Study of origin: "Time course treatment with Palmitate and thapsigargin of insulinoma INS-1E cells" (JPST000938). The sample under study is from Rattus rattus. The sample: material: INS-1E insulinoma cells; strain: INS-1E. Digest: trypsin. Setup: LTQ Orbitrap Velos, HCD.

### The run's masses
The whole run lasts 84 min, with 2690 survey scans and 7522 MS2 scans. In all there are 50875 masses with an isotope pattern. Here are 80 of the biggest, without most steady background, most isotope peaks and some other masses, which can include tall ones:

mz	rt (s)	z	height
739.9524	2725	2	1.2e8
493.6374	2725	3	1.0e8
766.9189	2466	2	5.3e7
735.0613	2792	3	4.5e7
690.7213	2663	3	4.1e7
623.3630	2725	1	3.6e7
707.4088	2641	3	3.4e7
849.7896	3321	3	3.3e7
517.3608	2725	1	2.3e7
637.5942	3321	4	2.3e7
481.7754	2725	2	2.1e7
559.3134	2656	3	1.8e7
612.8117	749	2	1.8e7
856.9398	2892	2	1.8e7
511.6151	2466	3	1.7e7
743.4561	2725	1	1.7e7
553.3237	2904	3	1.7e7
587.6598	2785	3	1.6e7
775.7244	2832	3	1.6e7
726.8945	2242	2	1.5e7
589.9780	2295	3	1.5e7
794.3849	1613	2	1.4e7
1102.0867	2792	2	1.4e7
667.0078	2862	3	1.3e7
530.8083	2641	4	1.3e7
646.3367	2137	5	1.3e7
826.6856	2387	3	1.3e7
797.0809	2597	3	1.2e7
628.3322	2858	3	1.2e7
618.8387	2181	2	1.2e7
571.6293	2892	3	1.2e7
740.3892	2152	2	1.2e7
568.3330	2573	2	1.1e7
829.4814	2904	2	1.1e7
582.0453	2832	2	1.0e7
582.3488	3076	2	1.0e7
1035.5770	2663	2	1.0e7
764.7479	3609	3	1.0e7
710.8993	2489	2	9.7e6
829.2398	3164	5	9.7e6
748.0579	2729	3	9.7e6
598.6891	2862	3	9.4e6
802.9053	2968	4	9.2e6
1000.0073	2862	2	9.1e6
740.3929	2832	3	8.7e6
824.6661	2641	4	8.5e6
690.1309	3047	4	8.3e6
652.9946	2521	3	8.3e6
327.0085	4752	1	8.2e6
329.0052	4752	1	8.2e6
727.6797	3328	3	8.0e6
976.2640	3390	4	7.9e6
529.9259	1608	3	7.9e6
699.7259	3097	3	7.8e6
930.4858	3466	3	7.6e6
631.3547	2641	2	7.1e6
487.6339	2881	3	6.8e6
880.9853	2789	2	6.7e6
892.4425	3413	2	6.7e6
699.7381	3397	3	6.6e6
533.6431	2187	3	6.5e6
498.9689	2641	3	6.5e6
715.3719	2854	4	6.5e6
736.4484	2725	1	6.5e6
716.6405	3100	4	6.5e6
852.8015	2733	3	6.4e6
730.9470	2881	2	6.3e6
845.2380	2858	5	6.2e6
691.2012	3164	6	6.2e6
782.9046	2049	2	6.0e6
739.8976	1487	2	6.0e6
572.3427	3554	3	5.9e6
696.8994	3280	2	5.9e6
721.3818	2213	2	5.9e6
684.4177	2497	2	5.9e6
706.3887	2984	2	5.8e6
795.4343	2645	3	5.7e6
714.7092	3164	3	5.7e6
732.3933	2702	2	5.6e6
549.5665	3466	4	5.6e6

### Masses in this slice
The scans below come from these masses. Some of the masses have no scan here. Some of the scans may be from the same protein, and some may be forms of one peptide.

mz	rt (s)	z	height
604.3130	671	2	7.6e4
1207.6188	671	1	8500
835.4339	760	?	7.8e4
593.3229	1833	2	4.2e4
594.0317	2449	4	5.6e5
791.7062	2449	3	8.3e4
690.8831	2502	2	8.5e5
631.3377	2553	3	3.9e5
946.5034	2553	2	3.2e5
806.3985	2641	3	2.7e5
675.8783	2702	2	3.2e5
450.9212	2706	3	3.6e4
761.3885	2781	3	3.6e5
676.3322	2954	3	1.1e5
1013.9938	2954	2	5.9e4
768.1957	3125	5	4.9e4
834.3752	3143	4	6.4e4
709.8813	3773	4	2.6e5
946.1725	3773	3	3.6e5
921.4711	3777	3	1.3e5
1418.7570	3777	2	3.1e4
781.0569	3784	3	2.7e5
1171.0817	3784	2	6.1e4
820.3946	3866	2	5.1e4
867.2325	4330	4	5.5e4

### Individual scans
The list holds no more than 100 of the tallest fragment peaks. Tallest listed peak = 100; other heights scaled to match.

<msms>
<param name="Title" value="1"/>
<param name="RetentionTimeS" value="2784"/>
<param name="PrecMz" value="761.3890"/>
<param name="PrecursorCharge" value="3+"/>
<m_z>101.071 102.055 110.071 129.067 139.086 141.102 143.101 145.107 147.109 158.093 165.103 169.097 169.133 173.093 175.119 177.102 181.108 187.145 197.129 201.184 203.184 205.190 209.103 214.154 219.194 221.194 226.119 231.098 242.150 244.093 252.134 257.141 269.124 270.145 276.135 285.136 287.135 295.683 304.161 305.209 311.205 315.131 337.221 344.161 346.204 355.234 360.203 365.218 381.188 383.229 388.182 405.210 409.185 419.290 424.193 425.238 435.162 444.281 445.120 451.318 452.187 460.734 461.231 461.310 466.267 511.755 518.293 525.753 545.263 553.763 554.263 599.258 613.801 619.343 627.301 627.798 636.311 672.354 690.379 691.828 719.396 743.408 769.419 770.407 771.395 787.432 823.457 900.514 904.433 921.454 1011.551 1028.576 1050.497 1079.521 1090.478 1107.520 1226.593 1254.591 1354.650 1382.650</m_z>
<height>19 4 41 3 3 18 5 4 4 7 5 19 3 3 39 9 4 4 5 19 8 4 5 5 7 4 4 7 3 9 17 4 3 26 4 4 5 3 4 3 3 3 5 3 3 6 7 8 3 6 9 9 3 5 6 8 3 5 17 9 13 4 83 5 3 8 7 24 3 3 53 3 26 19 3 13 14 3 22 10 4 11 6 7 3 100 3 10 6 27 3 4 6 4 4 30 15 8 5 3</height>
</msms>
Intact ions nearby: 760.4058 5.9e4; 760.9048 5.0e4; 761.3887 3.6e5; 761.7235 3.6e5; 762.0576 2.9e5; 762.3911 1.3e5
Peak assignments: 175.119 = y1, 304.161 = y2, 405.210 = y3, 518.293 = y4, 619.343 = y5, 690.379 = y6, 787.432 = y7, 900.514 = y8, 1028.576 = y9, 461.310 = b1, 295.683 = b2^2, 719.396 = b3, 360.203 = b3^2, 921.454 = b5, 461.231 = b5^2, 1050.497 = b6, 525.753 = b6^2, 1107.520 = b7, 554.263 = b7^2, 1254.591 = b8, 627.798 = b8^2, 1382.650 = b9, 691.828 = b9^2, 158.093 = y1-NH3, 287.135 = y2-NH3, 388.182 = y3-NH3, 769.419 = y7-H2O, 770.407 = y7-NH3, 1011.551 = y9-NH3, 904.433 = b5-NH3, 545.263 = b7-H2O^2, 1079.521 = a7, 1226.593 = a8, 1354.650 = a9, 141.102 = internal PA-CO, 169.097 = internal PA, 173.093 = internal AT, 214.154 = internal QI-CO, 231.098 = internal TE, 242.150 = internal QI, 252.134 = internal PAT-H2O, 270.145 = internal PAT, 276.135 = internal FQ, 383.229 = internal IPAT, 101.071 = immonium Q, 102.055 = immonium E, 305.209 = intact tag
Top hit: (itraq8)-REESDEGFQIPATITER, probability 99%

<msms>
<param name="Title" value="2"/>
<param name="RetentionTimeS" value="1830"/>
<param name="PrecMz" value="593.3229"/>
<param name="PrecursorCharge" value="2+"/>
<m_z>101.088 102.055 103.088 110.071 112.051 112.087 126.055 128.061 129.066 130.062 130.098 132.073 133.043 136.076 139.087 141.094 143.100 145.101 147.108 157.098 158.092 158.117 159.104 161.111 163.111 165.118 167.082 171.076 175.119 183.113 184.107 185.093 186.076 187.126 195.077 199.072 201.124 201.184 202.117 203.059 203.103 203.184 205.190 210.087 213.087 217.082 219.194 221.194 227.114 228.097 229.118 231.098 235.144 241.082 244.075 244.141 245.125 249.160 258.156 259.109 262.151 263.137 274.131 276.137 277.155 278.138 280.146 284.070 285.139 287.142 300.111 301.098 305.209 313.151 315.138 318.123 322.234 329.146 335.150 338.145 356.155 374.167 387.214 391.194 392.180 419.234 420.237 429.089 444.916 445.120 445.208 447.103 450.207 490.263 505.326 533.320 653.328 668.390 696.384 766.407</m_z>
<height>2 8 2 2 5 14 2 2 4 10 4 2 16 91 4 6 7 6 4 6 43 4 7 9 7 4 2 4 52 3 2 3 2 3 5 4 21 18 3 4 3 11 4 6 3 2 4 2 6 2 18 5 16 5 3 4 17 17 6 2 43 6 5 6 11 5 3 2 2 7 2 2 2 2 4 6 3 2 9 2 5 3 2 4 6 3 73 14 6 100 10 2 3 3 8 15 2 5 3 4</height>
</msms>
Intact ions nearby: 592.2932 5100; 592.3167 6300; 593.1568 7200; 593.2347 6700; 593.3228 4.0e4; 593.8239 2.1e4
Peak assignments: 175.119 = y1, 262.151 = y2, 391.194 = y3, 490.263 = y4, 653.328 = y5, 766.407 = y6, 420.237 = b1, 533.320 = b2, 696.384 = b3, 158.092 = y1-NH3, 244.141 = y2-H2O, 245.125 = y2-NH3, 374.167 = y3-NH3, 505.326 = a2, 668.390 = a3, 392.180 = internal YVE, 102.055 = immonium E, 112.087 = immonium R-NH3, 136.076 = immonium Y, 305.209 = intact tag
Top hit: (itraq8)-DLYVESR, probability 99%

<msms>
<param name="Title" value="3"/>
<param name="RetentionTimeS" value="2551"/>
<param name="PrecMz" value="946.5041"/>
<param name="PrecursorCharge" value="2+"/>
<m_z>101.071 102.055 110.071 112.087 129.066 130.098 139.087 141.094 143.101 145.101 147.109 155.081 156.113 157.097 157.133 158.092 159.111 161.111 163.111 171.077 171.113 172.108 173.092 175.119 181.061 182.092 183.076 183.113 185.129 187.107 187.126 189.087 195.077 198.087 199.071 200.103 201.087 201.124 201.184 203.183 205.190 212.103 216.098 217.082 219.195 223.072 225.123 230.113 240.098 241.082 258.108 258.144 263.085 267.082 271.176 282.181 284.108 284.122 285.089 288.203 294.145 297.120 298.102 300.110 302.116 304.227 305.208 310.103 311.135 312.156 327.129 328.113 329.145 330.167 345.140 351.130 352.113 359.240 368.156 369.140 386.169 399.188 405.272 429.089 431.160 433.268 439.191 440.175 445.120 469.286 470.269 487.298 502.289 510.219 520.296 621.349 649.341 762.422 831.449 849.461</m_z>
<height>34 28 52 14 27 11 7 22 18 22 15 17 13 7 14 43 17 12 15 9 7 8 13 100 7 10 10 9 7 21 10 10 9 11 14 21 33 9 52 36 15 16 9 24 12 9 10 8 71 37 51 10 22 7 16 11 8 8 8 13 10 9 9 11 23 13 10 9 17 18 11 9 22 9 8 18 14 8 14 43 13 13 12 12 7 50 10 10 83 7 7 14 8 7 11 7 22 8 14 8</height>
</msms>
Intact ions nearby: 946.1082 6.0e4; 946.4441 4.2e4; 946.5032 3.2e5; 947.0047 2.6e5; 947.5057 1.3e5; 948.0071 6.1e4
Peak assignments: 175.119 = y1, 288.203 = y2, 359.240 = y3, 487.298 = y4, 433.268 = b1, 520.296 = b2, 649.341 = b3, 762.422 = b4, 849.461 = b5, 158.092 = y1-NH3, 271.176 = y2-NH3, 469.286 = y4-H2O, 470.269 = y4-NH3, 502.289 = b2-H2O, 831.449 = b5-H2O, 405.272 = a1, 621.349 = a3, 101.071 = immonium Q, 102.055 = immonium E, 112.087 = immonium R-NH3, 305.208 = intact tag
Top hit: (itraq8)-QSELSVAEQEQALR, probability 99%

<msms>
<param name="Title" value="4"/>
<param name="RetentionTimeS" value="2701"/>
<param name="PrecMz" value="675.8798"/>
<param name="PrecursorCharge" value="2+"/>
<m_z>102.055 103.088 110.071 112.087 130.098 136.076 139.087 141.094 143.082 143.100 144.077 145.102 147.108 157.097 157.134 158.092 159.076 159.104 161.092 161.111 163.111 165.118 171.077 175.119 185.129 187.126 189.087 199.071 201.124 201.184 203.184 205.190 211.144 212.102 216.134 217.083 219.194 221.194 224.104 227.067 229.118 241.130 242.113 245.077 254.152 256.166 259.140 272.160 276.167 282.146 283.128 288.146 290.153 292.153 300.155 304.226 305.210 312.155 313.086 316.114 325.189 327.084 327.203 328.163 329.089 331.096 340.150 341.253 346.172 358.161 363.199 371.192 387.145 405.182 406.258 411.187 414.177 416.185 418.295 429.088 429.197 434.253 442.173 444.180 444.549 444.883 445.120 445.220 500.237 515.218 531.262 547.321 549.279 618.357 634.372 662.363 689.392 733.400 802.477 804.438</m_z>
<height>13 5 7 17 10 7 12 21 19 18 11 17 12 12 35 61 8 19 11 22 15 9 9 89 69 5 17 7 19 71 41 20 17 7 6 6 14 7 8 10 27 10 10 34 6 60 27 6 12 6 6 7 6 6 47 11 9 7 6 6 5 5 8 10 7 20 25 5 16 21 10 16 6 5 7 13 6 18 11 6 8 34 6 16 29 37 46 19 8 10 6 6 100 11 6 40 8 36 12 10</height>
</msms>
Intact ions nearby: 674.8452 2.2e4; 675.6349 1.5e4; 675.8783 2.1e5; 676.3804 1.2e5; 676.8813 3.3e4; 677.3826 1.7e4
Peak assignments: 175.119 = y1, 276.167 = y2, 363.199 = y3, 547.321 = y5, 618.357 = y6, 689.392 = y7, 802.477 = y8, 434.253 = b1, 549.279 = b2, 662.363 = b3, 733.400 = b4, 804.438 = b5, 158.092 = y1-NH3, 259.140 = y2-NH3, 346.172 = y3-NH3, 531.262 = b2-H2O, 406.258 = a1, 634.372 = a3, 254.152 = internal LAS-H2O, 256.166 = internal LAA, 272.160 = internal LAS, 300.155 = internal DLA, 327.203 = internal AALA, 371.192 = internal DLAA, 102.055 = immonium E, 112.087 = immonium R-NH3, 305.210 = intact tag
Top hit: (itraq8)-EDLAALASTR, probability 99%

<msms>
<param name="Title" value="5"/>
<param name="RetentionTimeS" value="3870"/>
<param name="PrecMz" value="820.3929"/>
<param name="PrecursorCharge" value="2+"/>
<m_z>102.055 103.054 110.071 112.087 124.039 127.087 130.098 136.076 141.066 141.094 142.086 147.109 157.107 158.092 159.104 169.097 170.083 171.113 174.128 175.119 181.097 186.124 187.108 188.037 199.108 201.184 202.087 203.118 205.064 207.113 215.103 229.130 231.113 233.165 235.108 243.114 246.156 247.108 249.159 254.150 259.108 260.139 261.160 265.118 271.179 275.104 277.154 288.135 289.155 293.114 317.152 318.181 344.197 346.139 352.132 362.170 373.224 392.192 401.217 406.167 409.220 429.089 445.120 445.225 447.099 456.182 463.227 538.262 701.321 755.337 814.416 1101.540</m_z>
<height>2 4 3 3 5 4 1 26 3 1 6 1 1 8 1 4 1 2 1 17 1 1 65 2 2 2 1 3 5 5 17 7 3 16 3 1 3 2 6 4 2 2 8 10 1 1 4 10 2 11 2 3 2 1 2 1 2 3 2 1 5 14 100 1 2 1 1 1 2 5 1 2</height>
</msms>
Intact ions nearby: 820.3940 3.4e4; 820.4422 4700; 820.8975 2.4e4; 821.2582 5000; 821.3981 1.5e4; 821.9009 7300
Peak assignments: no assignments
Top hit: not identified

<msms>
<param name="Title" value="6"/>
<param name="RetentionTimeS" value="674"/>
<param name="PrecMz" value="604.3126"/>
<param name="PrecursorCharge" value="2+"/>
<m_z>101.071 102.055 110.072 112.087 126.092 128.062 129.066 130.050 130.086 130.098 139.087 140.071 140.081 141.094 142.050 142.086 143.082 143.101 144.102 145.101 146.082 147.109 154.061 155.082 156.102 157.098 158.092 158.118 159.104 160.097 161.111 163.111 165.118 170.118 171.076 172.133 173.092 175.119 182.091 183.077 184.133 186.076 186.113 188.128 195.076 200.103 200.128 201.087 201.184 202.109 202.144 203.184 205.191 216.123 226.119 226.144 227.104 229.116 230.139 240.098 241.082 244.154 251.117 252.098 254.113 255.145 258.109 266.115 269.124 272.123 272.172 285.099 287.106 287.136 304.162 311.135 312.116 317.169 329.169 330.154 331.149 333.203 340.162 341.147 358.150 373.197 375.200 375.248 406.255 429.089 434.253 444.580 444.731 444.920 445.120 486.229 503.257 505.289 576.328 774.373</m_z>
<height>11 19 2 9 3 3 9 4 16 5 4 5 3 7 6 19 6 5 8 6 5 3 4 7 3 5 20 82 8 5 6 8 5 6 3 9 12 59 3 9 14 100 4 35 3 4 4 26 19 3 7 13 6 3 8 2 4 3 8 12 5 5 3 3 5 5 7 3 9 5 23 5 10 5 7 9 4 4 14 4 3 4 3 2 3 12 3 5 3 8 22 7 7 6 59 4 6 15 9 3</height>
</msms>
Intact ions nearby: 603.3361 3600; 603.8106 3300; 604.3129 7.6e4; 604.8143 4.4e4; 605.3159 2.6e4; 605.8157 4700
Peak assignments: 175.119 = y1, 304.162 = y2, 375.200 = y3, 503.257 = y4, 774.373 = y7, 434.253 = b1, 505.289 = b2, 576.328 = b3, 158.092 = y1-NH3, 287.136 = y2-NH3, 486.229 = y4-NH3, 101.071 = immonium Q, 102.055 = immonium E, 112.087 = immonium R-NH3
Top hit: (itraq8)-EAAEQAER, probability 95%

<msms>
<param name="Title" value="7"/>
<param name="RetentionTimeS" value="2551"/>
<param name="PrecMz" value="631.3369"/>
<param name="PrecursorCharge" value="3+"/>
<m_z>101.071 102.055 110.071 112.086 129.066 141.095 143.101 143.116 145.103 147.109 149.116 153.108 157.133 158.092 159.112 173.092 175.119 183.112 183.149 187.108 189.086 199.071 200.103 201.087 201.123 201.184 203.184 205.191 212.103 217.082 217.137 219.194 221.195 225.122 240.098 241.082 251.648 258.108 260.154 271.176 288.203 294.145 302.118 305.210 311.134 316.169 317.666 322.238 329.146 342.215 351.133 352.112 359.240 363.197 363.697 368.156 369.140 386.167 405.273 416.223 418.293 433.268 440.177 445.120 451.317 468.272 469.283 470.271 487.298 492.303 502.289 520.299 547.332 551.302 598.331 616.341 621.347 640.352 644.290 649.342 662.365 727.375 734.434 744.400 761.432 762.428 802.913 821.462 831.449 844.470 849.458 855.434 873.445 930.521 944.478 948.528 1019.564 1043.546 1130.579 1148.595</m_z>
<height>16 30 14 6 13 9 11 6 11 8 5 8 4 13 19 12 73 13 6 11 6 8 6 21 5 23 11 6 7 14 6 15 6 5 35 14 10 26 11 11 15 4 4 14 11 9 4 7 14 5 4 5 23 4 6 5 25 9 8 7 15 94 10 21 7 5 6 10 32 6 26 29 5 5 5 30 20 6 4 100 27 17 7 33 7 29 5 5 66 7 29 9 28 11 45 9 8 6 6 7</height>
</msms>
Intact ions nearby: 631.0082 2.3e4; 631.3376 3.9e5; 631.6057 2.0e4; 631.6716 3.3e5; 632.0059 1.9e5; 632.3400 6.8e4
The same neutral mass as scan 3, at another charge and at about the same time. The peaks in common include that scan's b2, b3, b4, b5, y1, y2, y3 and y4.
Peak assignments: 175.119 = y1, 288.203 = y2, 359.240 = y3, 487.298 = y4, 616.341 = y5, 744.400 = y6, 873.445 = y7, 944.478 = y8, 1043.546 = y9, 1130.579 = y10, 433.268 = b1, 520.299 = b2, 649.342 = b3, 762.428 = b4, 849.458 = b5, 948.528 = b6, 1019.564 = b7, 158.092 = y1-NH3, 271.176 = y2-NH3, 342.215 = y3-NH3, 469.283 = y4-H2O, 470.271 = y4-NH3, 598.331 = y5-H2O, 727.375 = y6-NH3, 363.697 = y6-H2O^2, 855.434 = y7-H2O, 502.289 = b2-H2O, 831.449 = b5-H2O, 930.521 = b6-H2O, 405.273 = a1, 492.303 = a2, 621.347 = a3, 734.434 = a4, 821.462 = a5, 159.112 = internal SV-CO, 173.092 = internal AE-CO, 183.112 = internal LS-H2O, 187.108 = internal SV, 189.086 = internal SE-CO, 199.071 = internal SE-H2O, 200.103 = internal QA, 201.087 = internal AE, 201.123 = internal LS, 217.082 = internal SE, 240.098 = internal EQ-H2O, 258.108 = internal EQ, 311.134 = internal AEQ-H2O, 329.146 = internal AEQ, 368.156 = internal QEQ-H2O, 386.167 = internal QEQ, 101.071 = immonium Q, 102.055 = immonium E, 112.086 = immonium R-NH3, 305.210 = intact tag
Top hit: (itraq8)-QSELSVAEQEQALR, probability 99%

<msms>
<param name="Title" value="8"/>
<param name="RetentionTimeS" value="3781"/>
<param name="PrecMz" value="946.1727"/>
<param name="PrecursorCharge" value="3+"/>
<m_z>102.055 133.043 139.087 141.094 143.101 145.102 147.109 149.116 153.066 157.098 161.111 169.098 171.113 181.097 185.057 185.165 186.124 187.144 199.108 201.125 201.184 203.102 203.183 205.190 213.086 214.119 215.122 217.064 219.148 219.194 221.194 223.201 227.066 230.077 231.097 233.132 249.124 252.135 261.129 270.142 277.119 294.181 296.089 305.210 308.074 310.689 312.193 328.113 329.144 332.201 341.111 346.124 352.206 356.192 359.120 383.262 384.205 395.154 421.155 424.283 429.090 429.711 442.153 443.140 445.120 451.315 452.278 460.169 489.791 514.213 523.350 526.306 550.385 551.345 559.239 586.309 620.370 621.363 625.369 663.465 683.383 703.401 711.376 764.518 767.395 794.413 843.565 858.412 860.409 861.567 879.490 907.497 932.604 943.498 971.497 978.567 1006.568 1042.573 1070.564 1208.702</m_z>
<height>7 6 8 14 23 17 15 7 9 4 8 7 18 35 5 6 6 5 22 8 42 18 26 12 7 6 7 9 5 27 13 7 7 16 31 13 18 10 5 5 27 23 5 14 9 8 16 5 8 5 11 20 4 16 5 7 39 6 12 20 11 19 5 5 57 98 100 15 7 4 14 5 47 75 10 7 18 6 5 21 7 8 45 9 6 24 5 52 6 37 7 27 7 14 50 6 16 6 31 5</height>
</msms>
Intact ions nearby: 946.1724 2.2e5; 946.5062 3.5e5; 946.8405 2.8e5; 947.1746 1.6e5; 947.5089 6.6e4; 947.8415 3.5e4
Peak assignments: 451.315 = y1, 550.385 = y2, 663.465 = y3, 764.518 = y4, 861.567 = y5, 932.604 = y6, 1208.702 = y8, 452.278 = b1, 551.345 = b2, 711.376 = b3, 858.412 = b4, 971.497 = b5, 1070.564 = b6, 843.565 = y5-H2O, 794.413 = b4-CH4SO, 907.497 = b5-CH4SO, 1006.568 = b6-CH4SO, 424.283 = a1, 523.350 = a2, 683.383 = a3, 943.498 = a5, 1042.573 = a6, 252.135 = internal APT-H2O, 270.142 = internal APT, 294.181 = internal PTL-H2O, 312.193 = internal PTL, 328.113 = internal TED-H2O, 329.144 = internal DNV, 341.111 = internal EDN-H2O, 346.124 = internal TED, 359.120 = internal EDN, 421.155 = internal C(cam)M(ox)L, 460.169 = internal TEDN, 102.055 = immonium E, 133.043 = immonium C(cam), 305.210 = intact tag
Top hit: (itraq8)-FVC(cam)M(ox)LVTEDNVFEAPTLVK(itraq8), probability 99%

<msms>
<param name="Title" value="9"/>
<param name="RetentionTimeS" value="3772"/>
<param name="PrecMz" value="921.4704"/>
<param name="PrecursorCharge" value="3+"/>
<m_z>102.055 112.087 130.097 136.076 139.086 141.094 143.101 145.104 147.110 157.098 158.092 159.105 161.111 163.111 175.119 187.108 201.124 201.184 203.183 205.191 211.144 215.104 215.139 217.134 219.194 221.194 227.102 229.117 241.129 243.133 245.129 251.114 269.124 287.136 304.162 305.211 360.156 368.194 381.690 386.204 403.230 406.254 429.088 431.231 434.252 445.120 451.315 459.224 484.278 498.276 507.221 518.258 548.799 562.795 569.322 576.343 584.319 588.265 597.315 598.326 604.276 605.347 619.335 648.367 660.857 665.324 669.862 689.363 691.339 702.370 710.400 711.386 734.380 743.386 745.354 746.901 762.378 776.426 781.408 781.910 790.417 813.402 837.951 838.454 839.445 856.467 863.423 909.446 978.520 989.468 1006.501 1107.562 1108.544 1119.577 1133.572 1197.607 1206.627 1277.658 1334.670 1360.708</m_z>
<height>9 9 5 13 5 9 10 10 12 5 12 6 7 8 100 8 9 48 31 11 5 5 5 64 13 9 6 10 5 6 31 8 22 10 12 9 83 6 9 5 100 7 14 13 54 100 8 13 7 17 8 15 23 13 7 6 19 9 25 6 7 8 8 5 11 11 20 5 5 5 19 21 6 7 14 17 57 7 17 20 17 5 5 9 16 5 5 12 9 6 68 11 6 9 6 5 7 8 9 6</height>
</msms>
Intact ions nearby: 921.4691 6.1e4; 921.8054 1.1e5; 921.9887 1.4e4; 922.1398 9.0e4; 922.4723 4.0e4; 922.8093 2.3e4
Peak assignments: 175.119 = y1, 304.162 = y2, 403.230 = y3, 518.258 = y4, 665.324 = y5, 762.378 = y6, 381.690 = y6^2, 909.446 = y7, 1006.501 = y8, 1119.577 = y9, 1206.627 = y10, 1277.658 = y11, 434.252 = b1, 597.315 = b2, 710.400 = b3, 839.445 = b4, 498.276 = b5^2, 562.795 = b6^2, 619.335 = b7^2, 669.862 = b8^2, 743.386 = b9^2, 158.092 = y1-NH3, 287.136 = y2-NH3, 386.204 = y3-NH3, 251.114 = y4-NH3^2, 745.354 = y6-NH3, 989.468 = y8-NH3, 978.520 = b5-NH3, 1107.562 = b6-NH3, 660.857 = b8-H2O^2, 734.380 = b9-H2O^2, 813.402 = b11-H2O^2, 406.254 = a1, 569.322 = a2, 187.108 = internal DV-CO, 201.124 = internal SL, 211.144 = internal LP, 215.104 = internal DV, 215.139 = internal LT, 217.134 = internal PF-CO, 229.117 = internal VE, 243.133 = internal LE, 245.129 = internal PF, 360.156 = internal PFD, 459.224 = internal PFDV, 507.221 = internal FPFD, 588.265 = internal PFDVE, 604.276 = internal PFPFD, 102.055 = immonium E, 112.087 = immonium R-NH3, 136.076 = immonium Y, 305.211 = intact tag, 598.326 = b2+i
Top hit: (itraq8)-EYLERELTM(ox)ASLPFPFDVER, probability 99%

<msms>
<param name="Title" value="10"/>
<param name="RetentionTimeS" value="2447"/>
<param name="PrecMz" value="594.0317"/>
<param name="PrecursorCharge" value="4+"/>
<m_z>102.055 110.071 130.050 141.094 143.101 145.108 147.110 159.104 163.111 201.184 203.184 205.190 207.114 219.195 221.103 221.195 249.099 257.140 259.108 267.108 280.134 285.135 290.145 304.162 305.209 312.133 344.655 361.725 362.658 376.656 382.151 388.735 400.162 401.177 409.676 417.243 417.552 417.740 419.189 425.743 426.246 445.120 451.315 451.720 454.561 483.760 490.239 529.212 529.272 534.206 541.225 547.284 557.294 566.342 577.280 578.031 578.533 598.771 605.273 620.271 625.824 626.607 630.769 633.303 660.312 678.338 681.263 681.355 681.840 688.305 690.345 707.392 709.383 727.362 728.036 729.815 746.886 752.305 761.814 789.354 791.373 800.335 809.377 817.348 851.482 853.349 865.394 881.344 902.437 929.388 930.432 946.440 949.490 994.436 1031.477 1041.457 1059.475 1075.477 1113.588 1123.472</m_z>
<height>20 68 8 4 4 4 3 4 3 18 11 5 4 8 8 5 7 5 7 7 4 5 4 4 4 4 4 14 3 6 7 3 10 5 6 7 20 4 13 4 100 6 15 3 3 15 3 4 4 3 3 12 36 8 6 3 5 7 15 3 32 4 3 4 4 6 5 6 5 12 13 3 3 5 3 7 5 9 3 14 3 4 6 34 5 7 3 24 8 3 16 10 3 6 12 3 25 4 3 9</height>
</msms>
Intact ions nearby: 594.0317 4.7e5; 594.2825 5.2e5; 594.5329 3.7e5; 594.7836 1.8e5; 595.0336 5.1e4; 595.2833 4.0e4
Peak assignments: 451.315 = y1, 566.342 = y2, 361.725 = y3^2, 851.482 = y4, 426.246 = y4^2, 483.760 = y5^2, 1113.588 = y6, 557.294 = y6^2, 625.824 = y7^2, 417.552 = y7^3, 690.345 = y8^2, 746.886 = y9^2, 130.050 = b1, 490.239 = b4, 605.273 = b5, 752.305 = b6, 376.656 = b6^2, 881.344 = b7, 994.436 = b8, 1123.472 = b9, 630.769 = b10^2, 761.814 = b12^2, 417.243 = y4-H2O^2, 417.740 = y4-NH3^2, 949.490 = y5-NH3, 681.840 = y8-NH3^2, 259.108 = b2-H2O, 688.305 = b6-CH4SO, 817.348 = b7-CH4SO, 930.432 = b8-CH4SO, 1059.475 = b9-CH4SO, 102.055 = a1, 577.280 = a5, 853.349 = a7, 578.031 = parent-CH4SO^4, 249.099 = internal EH-H2O, 257.140 = internal HF-CO, 267.108 = internal EH, 285.135 = internal HF, 400.162 = internal HFD, 401.177 = internal DER, 110.071 = immonium H, 305.209 = intact tag
Top hit: (ac)-SFGRDM(ox)ELEHFDERDK(itraq8), probability 99%

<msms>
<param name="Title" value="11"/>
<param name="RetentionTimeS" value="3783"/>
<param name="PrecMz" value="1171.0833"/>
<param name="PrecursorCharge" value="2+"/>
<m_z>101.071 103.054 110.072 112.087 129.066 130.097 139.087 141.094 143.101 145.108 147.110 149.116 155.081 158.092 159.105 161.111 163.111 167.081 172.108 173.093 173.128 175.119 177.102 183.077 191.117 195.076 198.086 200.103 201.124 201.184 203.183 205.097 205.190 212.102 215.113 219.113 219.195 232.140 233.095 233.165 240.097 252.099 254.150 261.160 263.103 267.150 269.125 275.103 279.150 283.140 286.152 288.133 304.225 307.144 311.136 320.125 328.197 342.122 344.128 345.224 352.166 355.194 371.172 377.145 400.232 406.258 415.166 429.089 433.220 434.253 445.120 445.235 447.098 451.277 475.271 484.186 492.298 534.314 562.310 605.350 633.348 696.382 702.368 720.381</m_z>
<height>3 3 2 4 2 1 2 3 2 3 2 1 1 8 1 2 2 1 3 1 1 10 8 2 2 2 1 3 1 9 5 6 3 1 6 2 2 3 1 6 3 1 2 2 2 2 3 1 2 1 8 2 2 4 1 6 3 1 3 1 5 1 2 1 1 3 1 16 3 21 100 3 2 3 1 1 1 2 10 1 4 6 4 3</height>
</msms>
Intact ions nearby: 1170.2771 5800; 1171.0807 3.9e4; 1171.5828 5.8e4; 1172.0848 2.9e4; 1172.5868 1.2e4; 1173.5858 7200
Peak assignments: 175.119 = y1, 232.140 = y2, 345.224 = y3, 492.298 = y4, 696.382 = y6, 434.253 = b1, 562.310 = b2, 633.348 = b3, 720.381 = b4, 158.092 = y1-NH3, 215.113 = y2-NH3, 328.197 = y3-NH3, 475.271 = y4-NH3, 702.368 = b4-H2O, 406.258 = a1, 534.314 = a2, 605.350 = a3, 320.125 = internal GFD, 352.166 = internal GFF, 377.145 = internal GFDG, 101.071 = immonium Q, 112.087 = immonium R-NH3
Top hit: (itraq8)-EQASLFAQM(ox)GFDGFFLGR, probability 99%

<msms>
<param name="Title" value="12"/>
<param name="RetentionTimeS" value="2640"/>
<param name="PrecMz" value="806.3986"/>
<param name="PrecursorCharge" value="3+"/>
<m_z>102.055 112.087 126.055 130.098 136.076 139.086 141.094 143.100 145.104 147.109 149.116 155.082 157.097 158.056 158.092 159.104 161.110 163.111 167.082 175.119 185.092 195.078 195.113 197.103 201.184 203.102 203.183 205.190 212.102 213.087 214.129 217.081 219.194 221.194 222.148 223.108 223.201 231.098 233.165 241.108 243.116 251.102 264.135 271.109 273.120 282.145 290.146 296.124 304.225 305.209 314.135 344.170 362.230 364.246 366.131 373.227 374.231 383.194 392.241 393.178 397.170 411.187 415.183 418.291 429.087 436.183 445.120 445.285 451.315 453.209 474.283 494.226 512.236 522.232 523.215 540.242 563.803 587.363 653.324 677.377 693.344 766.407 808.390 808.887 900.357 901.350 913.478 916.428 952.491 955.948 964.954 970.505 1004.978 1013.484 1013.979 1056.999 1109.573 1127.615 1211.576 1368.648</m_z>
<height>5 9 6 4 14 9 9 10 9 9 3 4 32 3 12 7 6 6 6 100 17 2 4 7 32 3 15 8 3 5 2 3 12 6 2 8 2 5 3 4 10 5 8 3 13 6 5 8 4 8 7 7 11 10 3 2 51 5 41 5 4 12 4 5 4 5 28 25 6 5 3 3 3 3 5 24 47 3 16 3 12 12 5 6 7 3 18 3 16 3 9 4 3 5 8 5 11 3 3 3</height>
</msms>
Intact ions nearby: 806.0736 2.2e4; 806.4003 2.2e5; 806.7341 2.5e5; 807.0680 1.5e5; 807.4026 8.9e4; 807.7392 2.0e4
Peak assignments: 175.119 = y1, 290.146 = y2, 453.209 = y3, 540.242 = y4, 653.324 = y5, 766.407 = y6, 913.478 = y7, 563.803 = y9^2, 693.344 = y12^2, 808.390 = y14^2, 916.428 = y16^2, 964.954 = y17^2, 1013.484 = y18^2, 392.241 = b1, 158.092 = y1-NH3, 273.120 = y2-NH3, 436.183 = y3-NH3, 522.232 = y4-H2O, 523.215 = y4-NH3, 1109.573 = y9-NH3, 1368.648 = y12-NH3, 955.948 = y17-H2O^2, 364.246 = a1, 264.135 = internal PPS-H2O, 282.145 = internal PPS, 296.124 = internal PSE-H2O, 314.135 = internal PSE, 366.131 = internal SYD, 411.187 = internal PPSE, 415.183 = internal PSET, 474.283 = internal GRFL, 512.236 = internal PPSET, 102.055 = immonium E, 112.087 = immonium R-NH3, 136.076 = immonium Y, 305.209 = intact tag, 808.887 = y14^2+i, 1013.979 = y18^2+i
Top hit: (itraq8)-SPPSETEGSDGRFLISYDR, probability 99%

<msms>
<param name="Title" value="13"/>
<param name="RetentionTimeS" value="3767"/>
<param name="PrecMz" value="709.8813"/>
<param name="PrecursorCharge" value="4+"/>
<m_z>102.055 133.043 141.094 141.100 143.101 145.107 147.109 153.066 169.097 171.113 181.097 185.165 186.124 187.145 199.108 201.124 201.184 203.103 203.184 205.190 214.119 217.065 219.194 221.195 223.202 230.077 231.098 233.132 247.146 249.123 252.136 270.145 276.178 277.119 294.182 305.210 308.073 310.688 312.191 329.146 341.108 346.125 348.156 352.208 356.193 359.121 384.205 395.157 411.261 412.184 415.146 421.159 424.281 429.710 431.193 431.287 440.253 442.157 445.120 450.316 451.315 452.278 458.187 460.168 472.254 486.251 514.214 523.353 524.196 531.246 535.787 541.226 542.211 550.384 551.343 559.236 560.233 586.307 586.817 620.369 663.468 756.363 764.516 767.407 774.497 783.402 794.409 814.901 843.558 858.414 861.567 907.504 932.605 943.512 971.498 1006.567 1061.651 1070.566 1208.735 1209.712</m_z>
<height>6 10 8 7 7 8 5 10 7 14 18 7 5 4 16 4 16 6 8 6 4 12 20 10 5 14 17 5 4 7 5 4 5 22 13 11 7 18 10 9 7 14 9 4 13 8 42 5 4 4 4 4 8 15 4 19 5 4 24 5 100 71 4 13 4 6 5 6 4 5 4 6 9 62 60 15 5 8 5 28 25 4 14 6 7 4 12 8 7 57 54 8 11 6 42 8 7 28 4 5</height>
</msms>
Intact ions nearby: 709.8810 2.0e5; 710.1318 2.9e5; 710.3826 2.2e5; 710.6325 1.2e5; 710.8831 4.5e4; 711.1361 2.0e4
The same neutral mass as scan 8, at another charge and at about the same time. Recurring here: scan 8's b5, b6, y1, y2, y3, y4, y5 and y6.
Peak assignments: 451.315 = y1, 550.384 = y2, 663.468 = y3, 764.516 = y4, 861.567 = y5, 431.287 = y5^2, 932.605 = y6, 1061.651 = y7, 452.278 = b1, 551.343 = b2, 858.414 = b4, 971.498 = b5, 1070.566 = b6, 843.558 = y5-H2O, 794.409 = b4-CH4SO, 907.504 = b5-CH4SO, 1006.567 = b6-CH4SO, 424.281 = a1, 523.353 = a2, 943.512 = a5, 141.100 = internal AP-CO, 169.097 = internal AP, 171.113 = internal PT-CO, 181.097 = internal PT-H2O, 186.124 = internal NV-CO, 199.108 = internal PT, 201.124 = internal VT, 203.103 = internal TE-CO, 214.119 = internal NV, 230.077 = internal DN, 231.098 = internal TE, 247.146 = internal VF, 249.123 = internal FE-CO, 252.136 = internal APT-H2O, 270.145 = internal APT, 277.119 = internal FE, 294.182 = internal PTL-H2O, 308.073 = internal C(cam)M(ox), 312.191 = internal PTL, 329.146 = internal DNV, 341.108 = internal EDN-H2O, 346.125 = internal TED, 348.156 = internal FEA, 359.121 = internal EDN, 411.261 = internal PTLV, 421.159 = internal C(cam)M(ox)L, 458.187 = internal EDNV, 460.168 = internal TEDN, 102.055 = immonium E, 133.043 = immonium C(cam), 305.210 = intact tag
Top hit: (itraq8)-FVC(cam)M(ox)LVTEDNVFEAPTLVK(itraq8), probability 99%

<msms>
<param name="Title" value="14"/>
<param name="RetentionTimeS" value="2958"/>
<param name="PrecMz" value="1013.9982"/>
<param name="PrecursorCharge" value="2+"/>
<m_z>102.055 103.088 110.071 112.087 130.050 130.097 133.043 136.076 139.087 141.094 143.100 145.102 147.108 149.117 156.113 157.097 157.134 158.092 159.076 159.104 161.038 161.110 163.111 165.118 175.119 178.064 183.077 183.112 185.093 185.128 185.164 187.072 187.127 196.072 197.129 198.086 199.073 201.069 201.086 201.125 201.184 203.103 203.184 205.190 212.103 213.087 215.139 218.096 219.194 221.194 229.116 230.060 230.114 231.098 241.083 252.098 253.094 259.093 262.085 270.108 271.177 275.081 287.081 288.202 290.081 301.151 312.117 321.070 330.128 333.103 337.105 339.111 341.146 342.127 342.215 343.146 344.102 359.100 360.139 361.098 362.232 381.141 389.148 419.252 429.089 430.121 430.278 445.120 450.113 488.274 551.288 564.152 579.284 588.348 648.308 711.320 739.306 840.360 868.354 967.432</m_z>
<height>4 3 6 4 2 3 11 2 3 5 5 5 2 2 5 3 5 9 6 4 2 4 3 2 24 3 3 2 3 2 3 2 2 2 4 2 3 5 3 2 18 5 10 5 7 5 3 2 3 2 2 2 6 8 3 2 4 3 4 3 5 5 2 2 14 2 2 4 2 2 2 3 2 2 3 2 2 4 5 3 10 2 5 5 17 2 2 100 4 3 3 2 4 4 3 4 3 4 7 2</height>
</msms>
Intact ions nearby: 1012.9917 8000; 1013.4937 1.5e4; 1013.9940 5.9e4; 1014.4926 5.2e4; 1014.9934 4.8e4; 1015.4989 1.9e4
Peak assignments: 175.119 = y1, 288.202 = y2, 430.278 = y4, 588.348 = y6, 362.232 = b1, 419.252 = b2, 579.284 = b3, 739.306 = b4, 868.354 = b5, 967.432 = b6, 158.092 = y1-NH3, 271.177 = y2-NH3, 342.215 = y3-NH3, 551.288 = a3, 711.320 = a4, 840.360 = a5, 102.055 = immonium E, 112.087 = immonium R-NH3, 133.043 = immonium C(cam)
Top hit: (itraq8)-GGC(cam)C(cam)EVITEEASAALR, probability 99%

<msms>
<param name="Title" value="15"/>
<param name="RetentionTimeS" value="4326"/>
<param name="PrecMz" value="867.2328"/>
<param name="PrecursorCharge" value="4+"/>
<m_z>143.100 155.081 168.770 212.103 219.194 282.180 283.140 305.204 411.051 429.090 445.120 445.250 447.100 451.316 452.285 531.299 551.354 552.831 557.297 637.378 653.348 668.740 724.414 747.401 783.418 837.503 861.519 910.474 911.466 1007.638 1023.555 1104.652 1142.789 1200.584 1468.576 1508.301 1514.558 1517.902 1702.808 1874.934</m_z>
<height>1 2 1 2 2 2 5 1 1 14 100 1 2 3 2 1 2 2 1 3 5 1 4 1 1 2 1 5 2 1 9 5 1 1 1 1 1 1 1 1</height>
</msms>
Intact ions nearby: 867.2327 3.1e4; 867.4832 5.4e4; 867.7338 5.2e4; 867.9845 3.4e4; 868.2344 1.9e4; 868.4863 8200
Peak assignments: 451.316 = y1, 637.378 = y3, 724.414 = y4, 837.503 = y5, 1104.652 = y8, 552.831 = y8^2, 452.285 = b1, 551.354 = b2, 910.474 = b5, 1023.555 = b6, 283.140 = internal PNA, 911.466 = b5+i
Top hit: (itraq8)-FVC(cam)AQLPNAVLESISVIDTPGILSGEK(itraq8), probability 90%

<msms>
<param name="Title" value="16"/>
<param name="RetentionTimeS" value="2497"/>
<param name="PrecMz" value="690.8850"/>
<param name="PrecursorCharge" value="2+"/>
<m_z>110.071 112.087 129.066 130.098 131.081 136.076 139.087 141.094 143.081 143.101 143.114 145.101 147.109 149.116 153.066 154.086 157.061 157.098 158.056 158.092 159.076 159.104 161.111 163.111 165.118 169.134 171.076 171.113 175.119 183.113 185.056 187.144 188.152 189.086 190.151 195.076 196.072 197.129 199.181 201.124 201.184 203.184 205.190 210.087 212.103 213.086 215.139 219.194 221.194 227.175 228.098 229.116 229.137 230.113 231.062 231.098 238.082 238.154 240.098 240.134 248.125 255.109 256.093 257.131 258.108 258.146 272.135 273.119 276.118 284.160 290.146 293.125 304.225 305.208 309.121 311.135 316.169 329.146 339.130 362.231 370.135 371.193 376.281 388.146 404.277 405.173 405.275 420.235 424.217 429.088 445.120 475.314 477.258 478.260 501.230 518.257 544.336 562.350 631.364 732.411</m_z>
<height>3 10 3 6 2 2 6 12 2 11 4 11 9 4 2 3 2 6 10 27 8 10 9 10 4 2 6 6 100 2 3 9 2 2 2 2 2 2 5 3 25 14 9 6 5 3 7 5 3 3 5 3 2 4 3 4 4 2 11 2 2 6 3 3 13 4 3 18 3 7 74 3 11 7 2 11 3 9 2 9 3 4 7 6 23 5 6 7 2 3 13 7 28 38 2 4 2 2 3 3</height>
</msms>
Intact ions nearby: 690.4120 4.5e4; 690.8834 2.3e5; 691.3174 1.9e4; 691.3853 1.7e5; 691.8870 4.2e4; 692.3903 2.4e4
Peak assignments: 175.119 = y1, 290.146 = y2, 405.173 = y3, 518.257 = y4, 316.169 = y5^2, 404.277 = b1, 475.314 = b2, 562.350 = b3, 158.092 = y1-NH3, 272.135 = y2-H2O, 273.119 = y2-NH3, 388.146 = y3-NH3, 501.230 = y4-NH3, 544.336 = b3-H2O, 376.281 = a1, 258.108 = internal SST-H2O, 276.118 = internal SST, 112.087 = immonium R-NH3, 305.208 = intact tag, 405.275 = b1+i
Top hit: (itraq8)-VASSTLLDDR, probability 99%

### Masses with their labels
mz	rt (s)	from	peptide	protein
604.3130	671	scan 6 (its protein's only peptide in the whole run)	(itraq8)-EAAEQAER	Smarce1 (rests on one peptide)
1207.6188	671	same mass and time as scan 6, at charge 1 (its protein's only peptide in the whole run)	(itraq8)-EAAEQAER	Smarce1 (rests on one peptide)
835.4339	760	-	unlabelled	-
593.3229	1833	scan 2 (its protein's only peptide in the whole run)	(itraq8)-DLYVESR	KIAA0232 homolog (A0A8I6A9Y3) (rests on one peptide)
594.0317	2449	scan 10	(ac)-SFGRDM(ox)ELEHFDERDK(itraq8)	Dclk1
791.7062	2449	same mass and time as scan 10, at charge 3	(ac)-SFGRDM(ox)ELEHFDERDK(itraq8)	Dclk1
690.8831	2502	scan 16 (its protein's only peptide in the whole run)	(itraq8)-VASSTLLDDR	Uso1 (rests on one peptide)
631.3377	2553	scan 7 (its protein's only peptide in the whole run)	(itraq8)-QSELSVAEQEQALR	Ccdc22 (rests on one peptide)
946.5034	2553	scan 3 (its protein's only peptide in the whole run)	(itraq8)-QSELSVAEQEQALR	Ccdc22 (rests on one peptide)
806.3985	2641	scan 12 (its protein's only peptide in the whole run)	(itraq8)-SPPSETEGSDGRFLISYDR	Pip4k2c (rests on one peptide)
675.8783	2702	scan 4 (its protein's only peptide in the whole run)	(itraq8)-EDLAALASTR	Cep131 (rests on one peptide)
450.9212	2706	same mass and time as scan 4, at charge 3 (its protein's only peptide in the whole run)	(itraq8)-EDLAALASTR	Cep131 (rests on one peptide)
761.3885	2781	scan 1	(itraq8)-REESDEGFQIPATITER	Dclk1
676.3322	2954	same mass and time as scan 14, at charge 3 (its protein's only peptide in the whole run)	(itraq8)-GGC(cam)C(cam)EVITEEASAALR	Hectd4 (rests on one peptide)
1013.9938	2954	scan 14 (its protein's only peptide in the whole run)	(itraq8)-GGC(cam)C(cam)EVITEEASAALR	Hectd4 (rests on one peptide)
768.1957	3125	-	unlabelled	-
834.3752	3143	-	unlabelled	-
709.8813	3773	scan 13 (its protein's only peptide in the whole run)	(itraq8)-FVC(cam)M(ox)LVTEDNVFEAPTLVK(itraq8)	Alcam (rests on one peptide)
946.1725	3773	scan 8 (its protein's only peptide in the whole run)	(itraq8)-FVC(cam)M(ox)LVTEDNVFEAPTLVK(itraq8)	Alcam (rests on one peptide)
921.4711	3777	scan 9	(itraq8)-EYLERELTM(ox)ASLPFPFDVER	Xrn2
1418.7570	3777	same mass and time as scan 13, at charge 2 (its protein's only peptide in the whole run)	(itraq8)-FVC(cam)M(ox)LVTEDNVFEAPTLVK(itraq8)	Alcam (rests on one peptide)
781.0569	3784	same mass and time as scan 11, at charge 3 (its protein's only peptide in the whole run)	(itraq8)-EQASLFAQM(ox)GFDGFFLGR	Man2b1 (rests on one peptide)
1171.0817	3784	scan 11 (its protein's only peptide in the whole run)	(itraq8)-EQASLFAQM(ox)GFDGFFLGR	Man2b1 (rests on one peptide)
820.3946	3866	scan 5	unlabelled	-
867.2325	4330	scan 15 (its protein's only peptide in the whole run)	(itraq8)-FVC(cam)AQLPNAVLESISVIDTPGILSGEK(itraq8)	Ehd3 (rests on one peptide)

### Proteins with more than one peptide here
- Scans 1 and 10: 2 peptides of Serine/threonine-protein kinase DCLK1 (Dclk1, A0A8I5ZWQ8, Rattus norvegicus). These scans cover residues 2-17 and 389-405 of its 756 residues.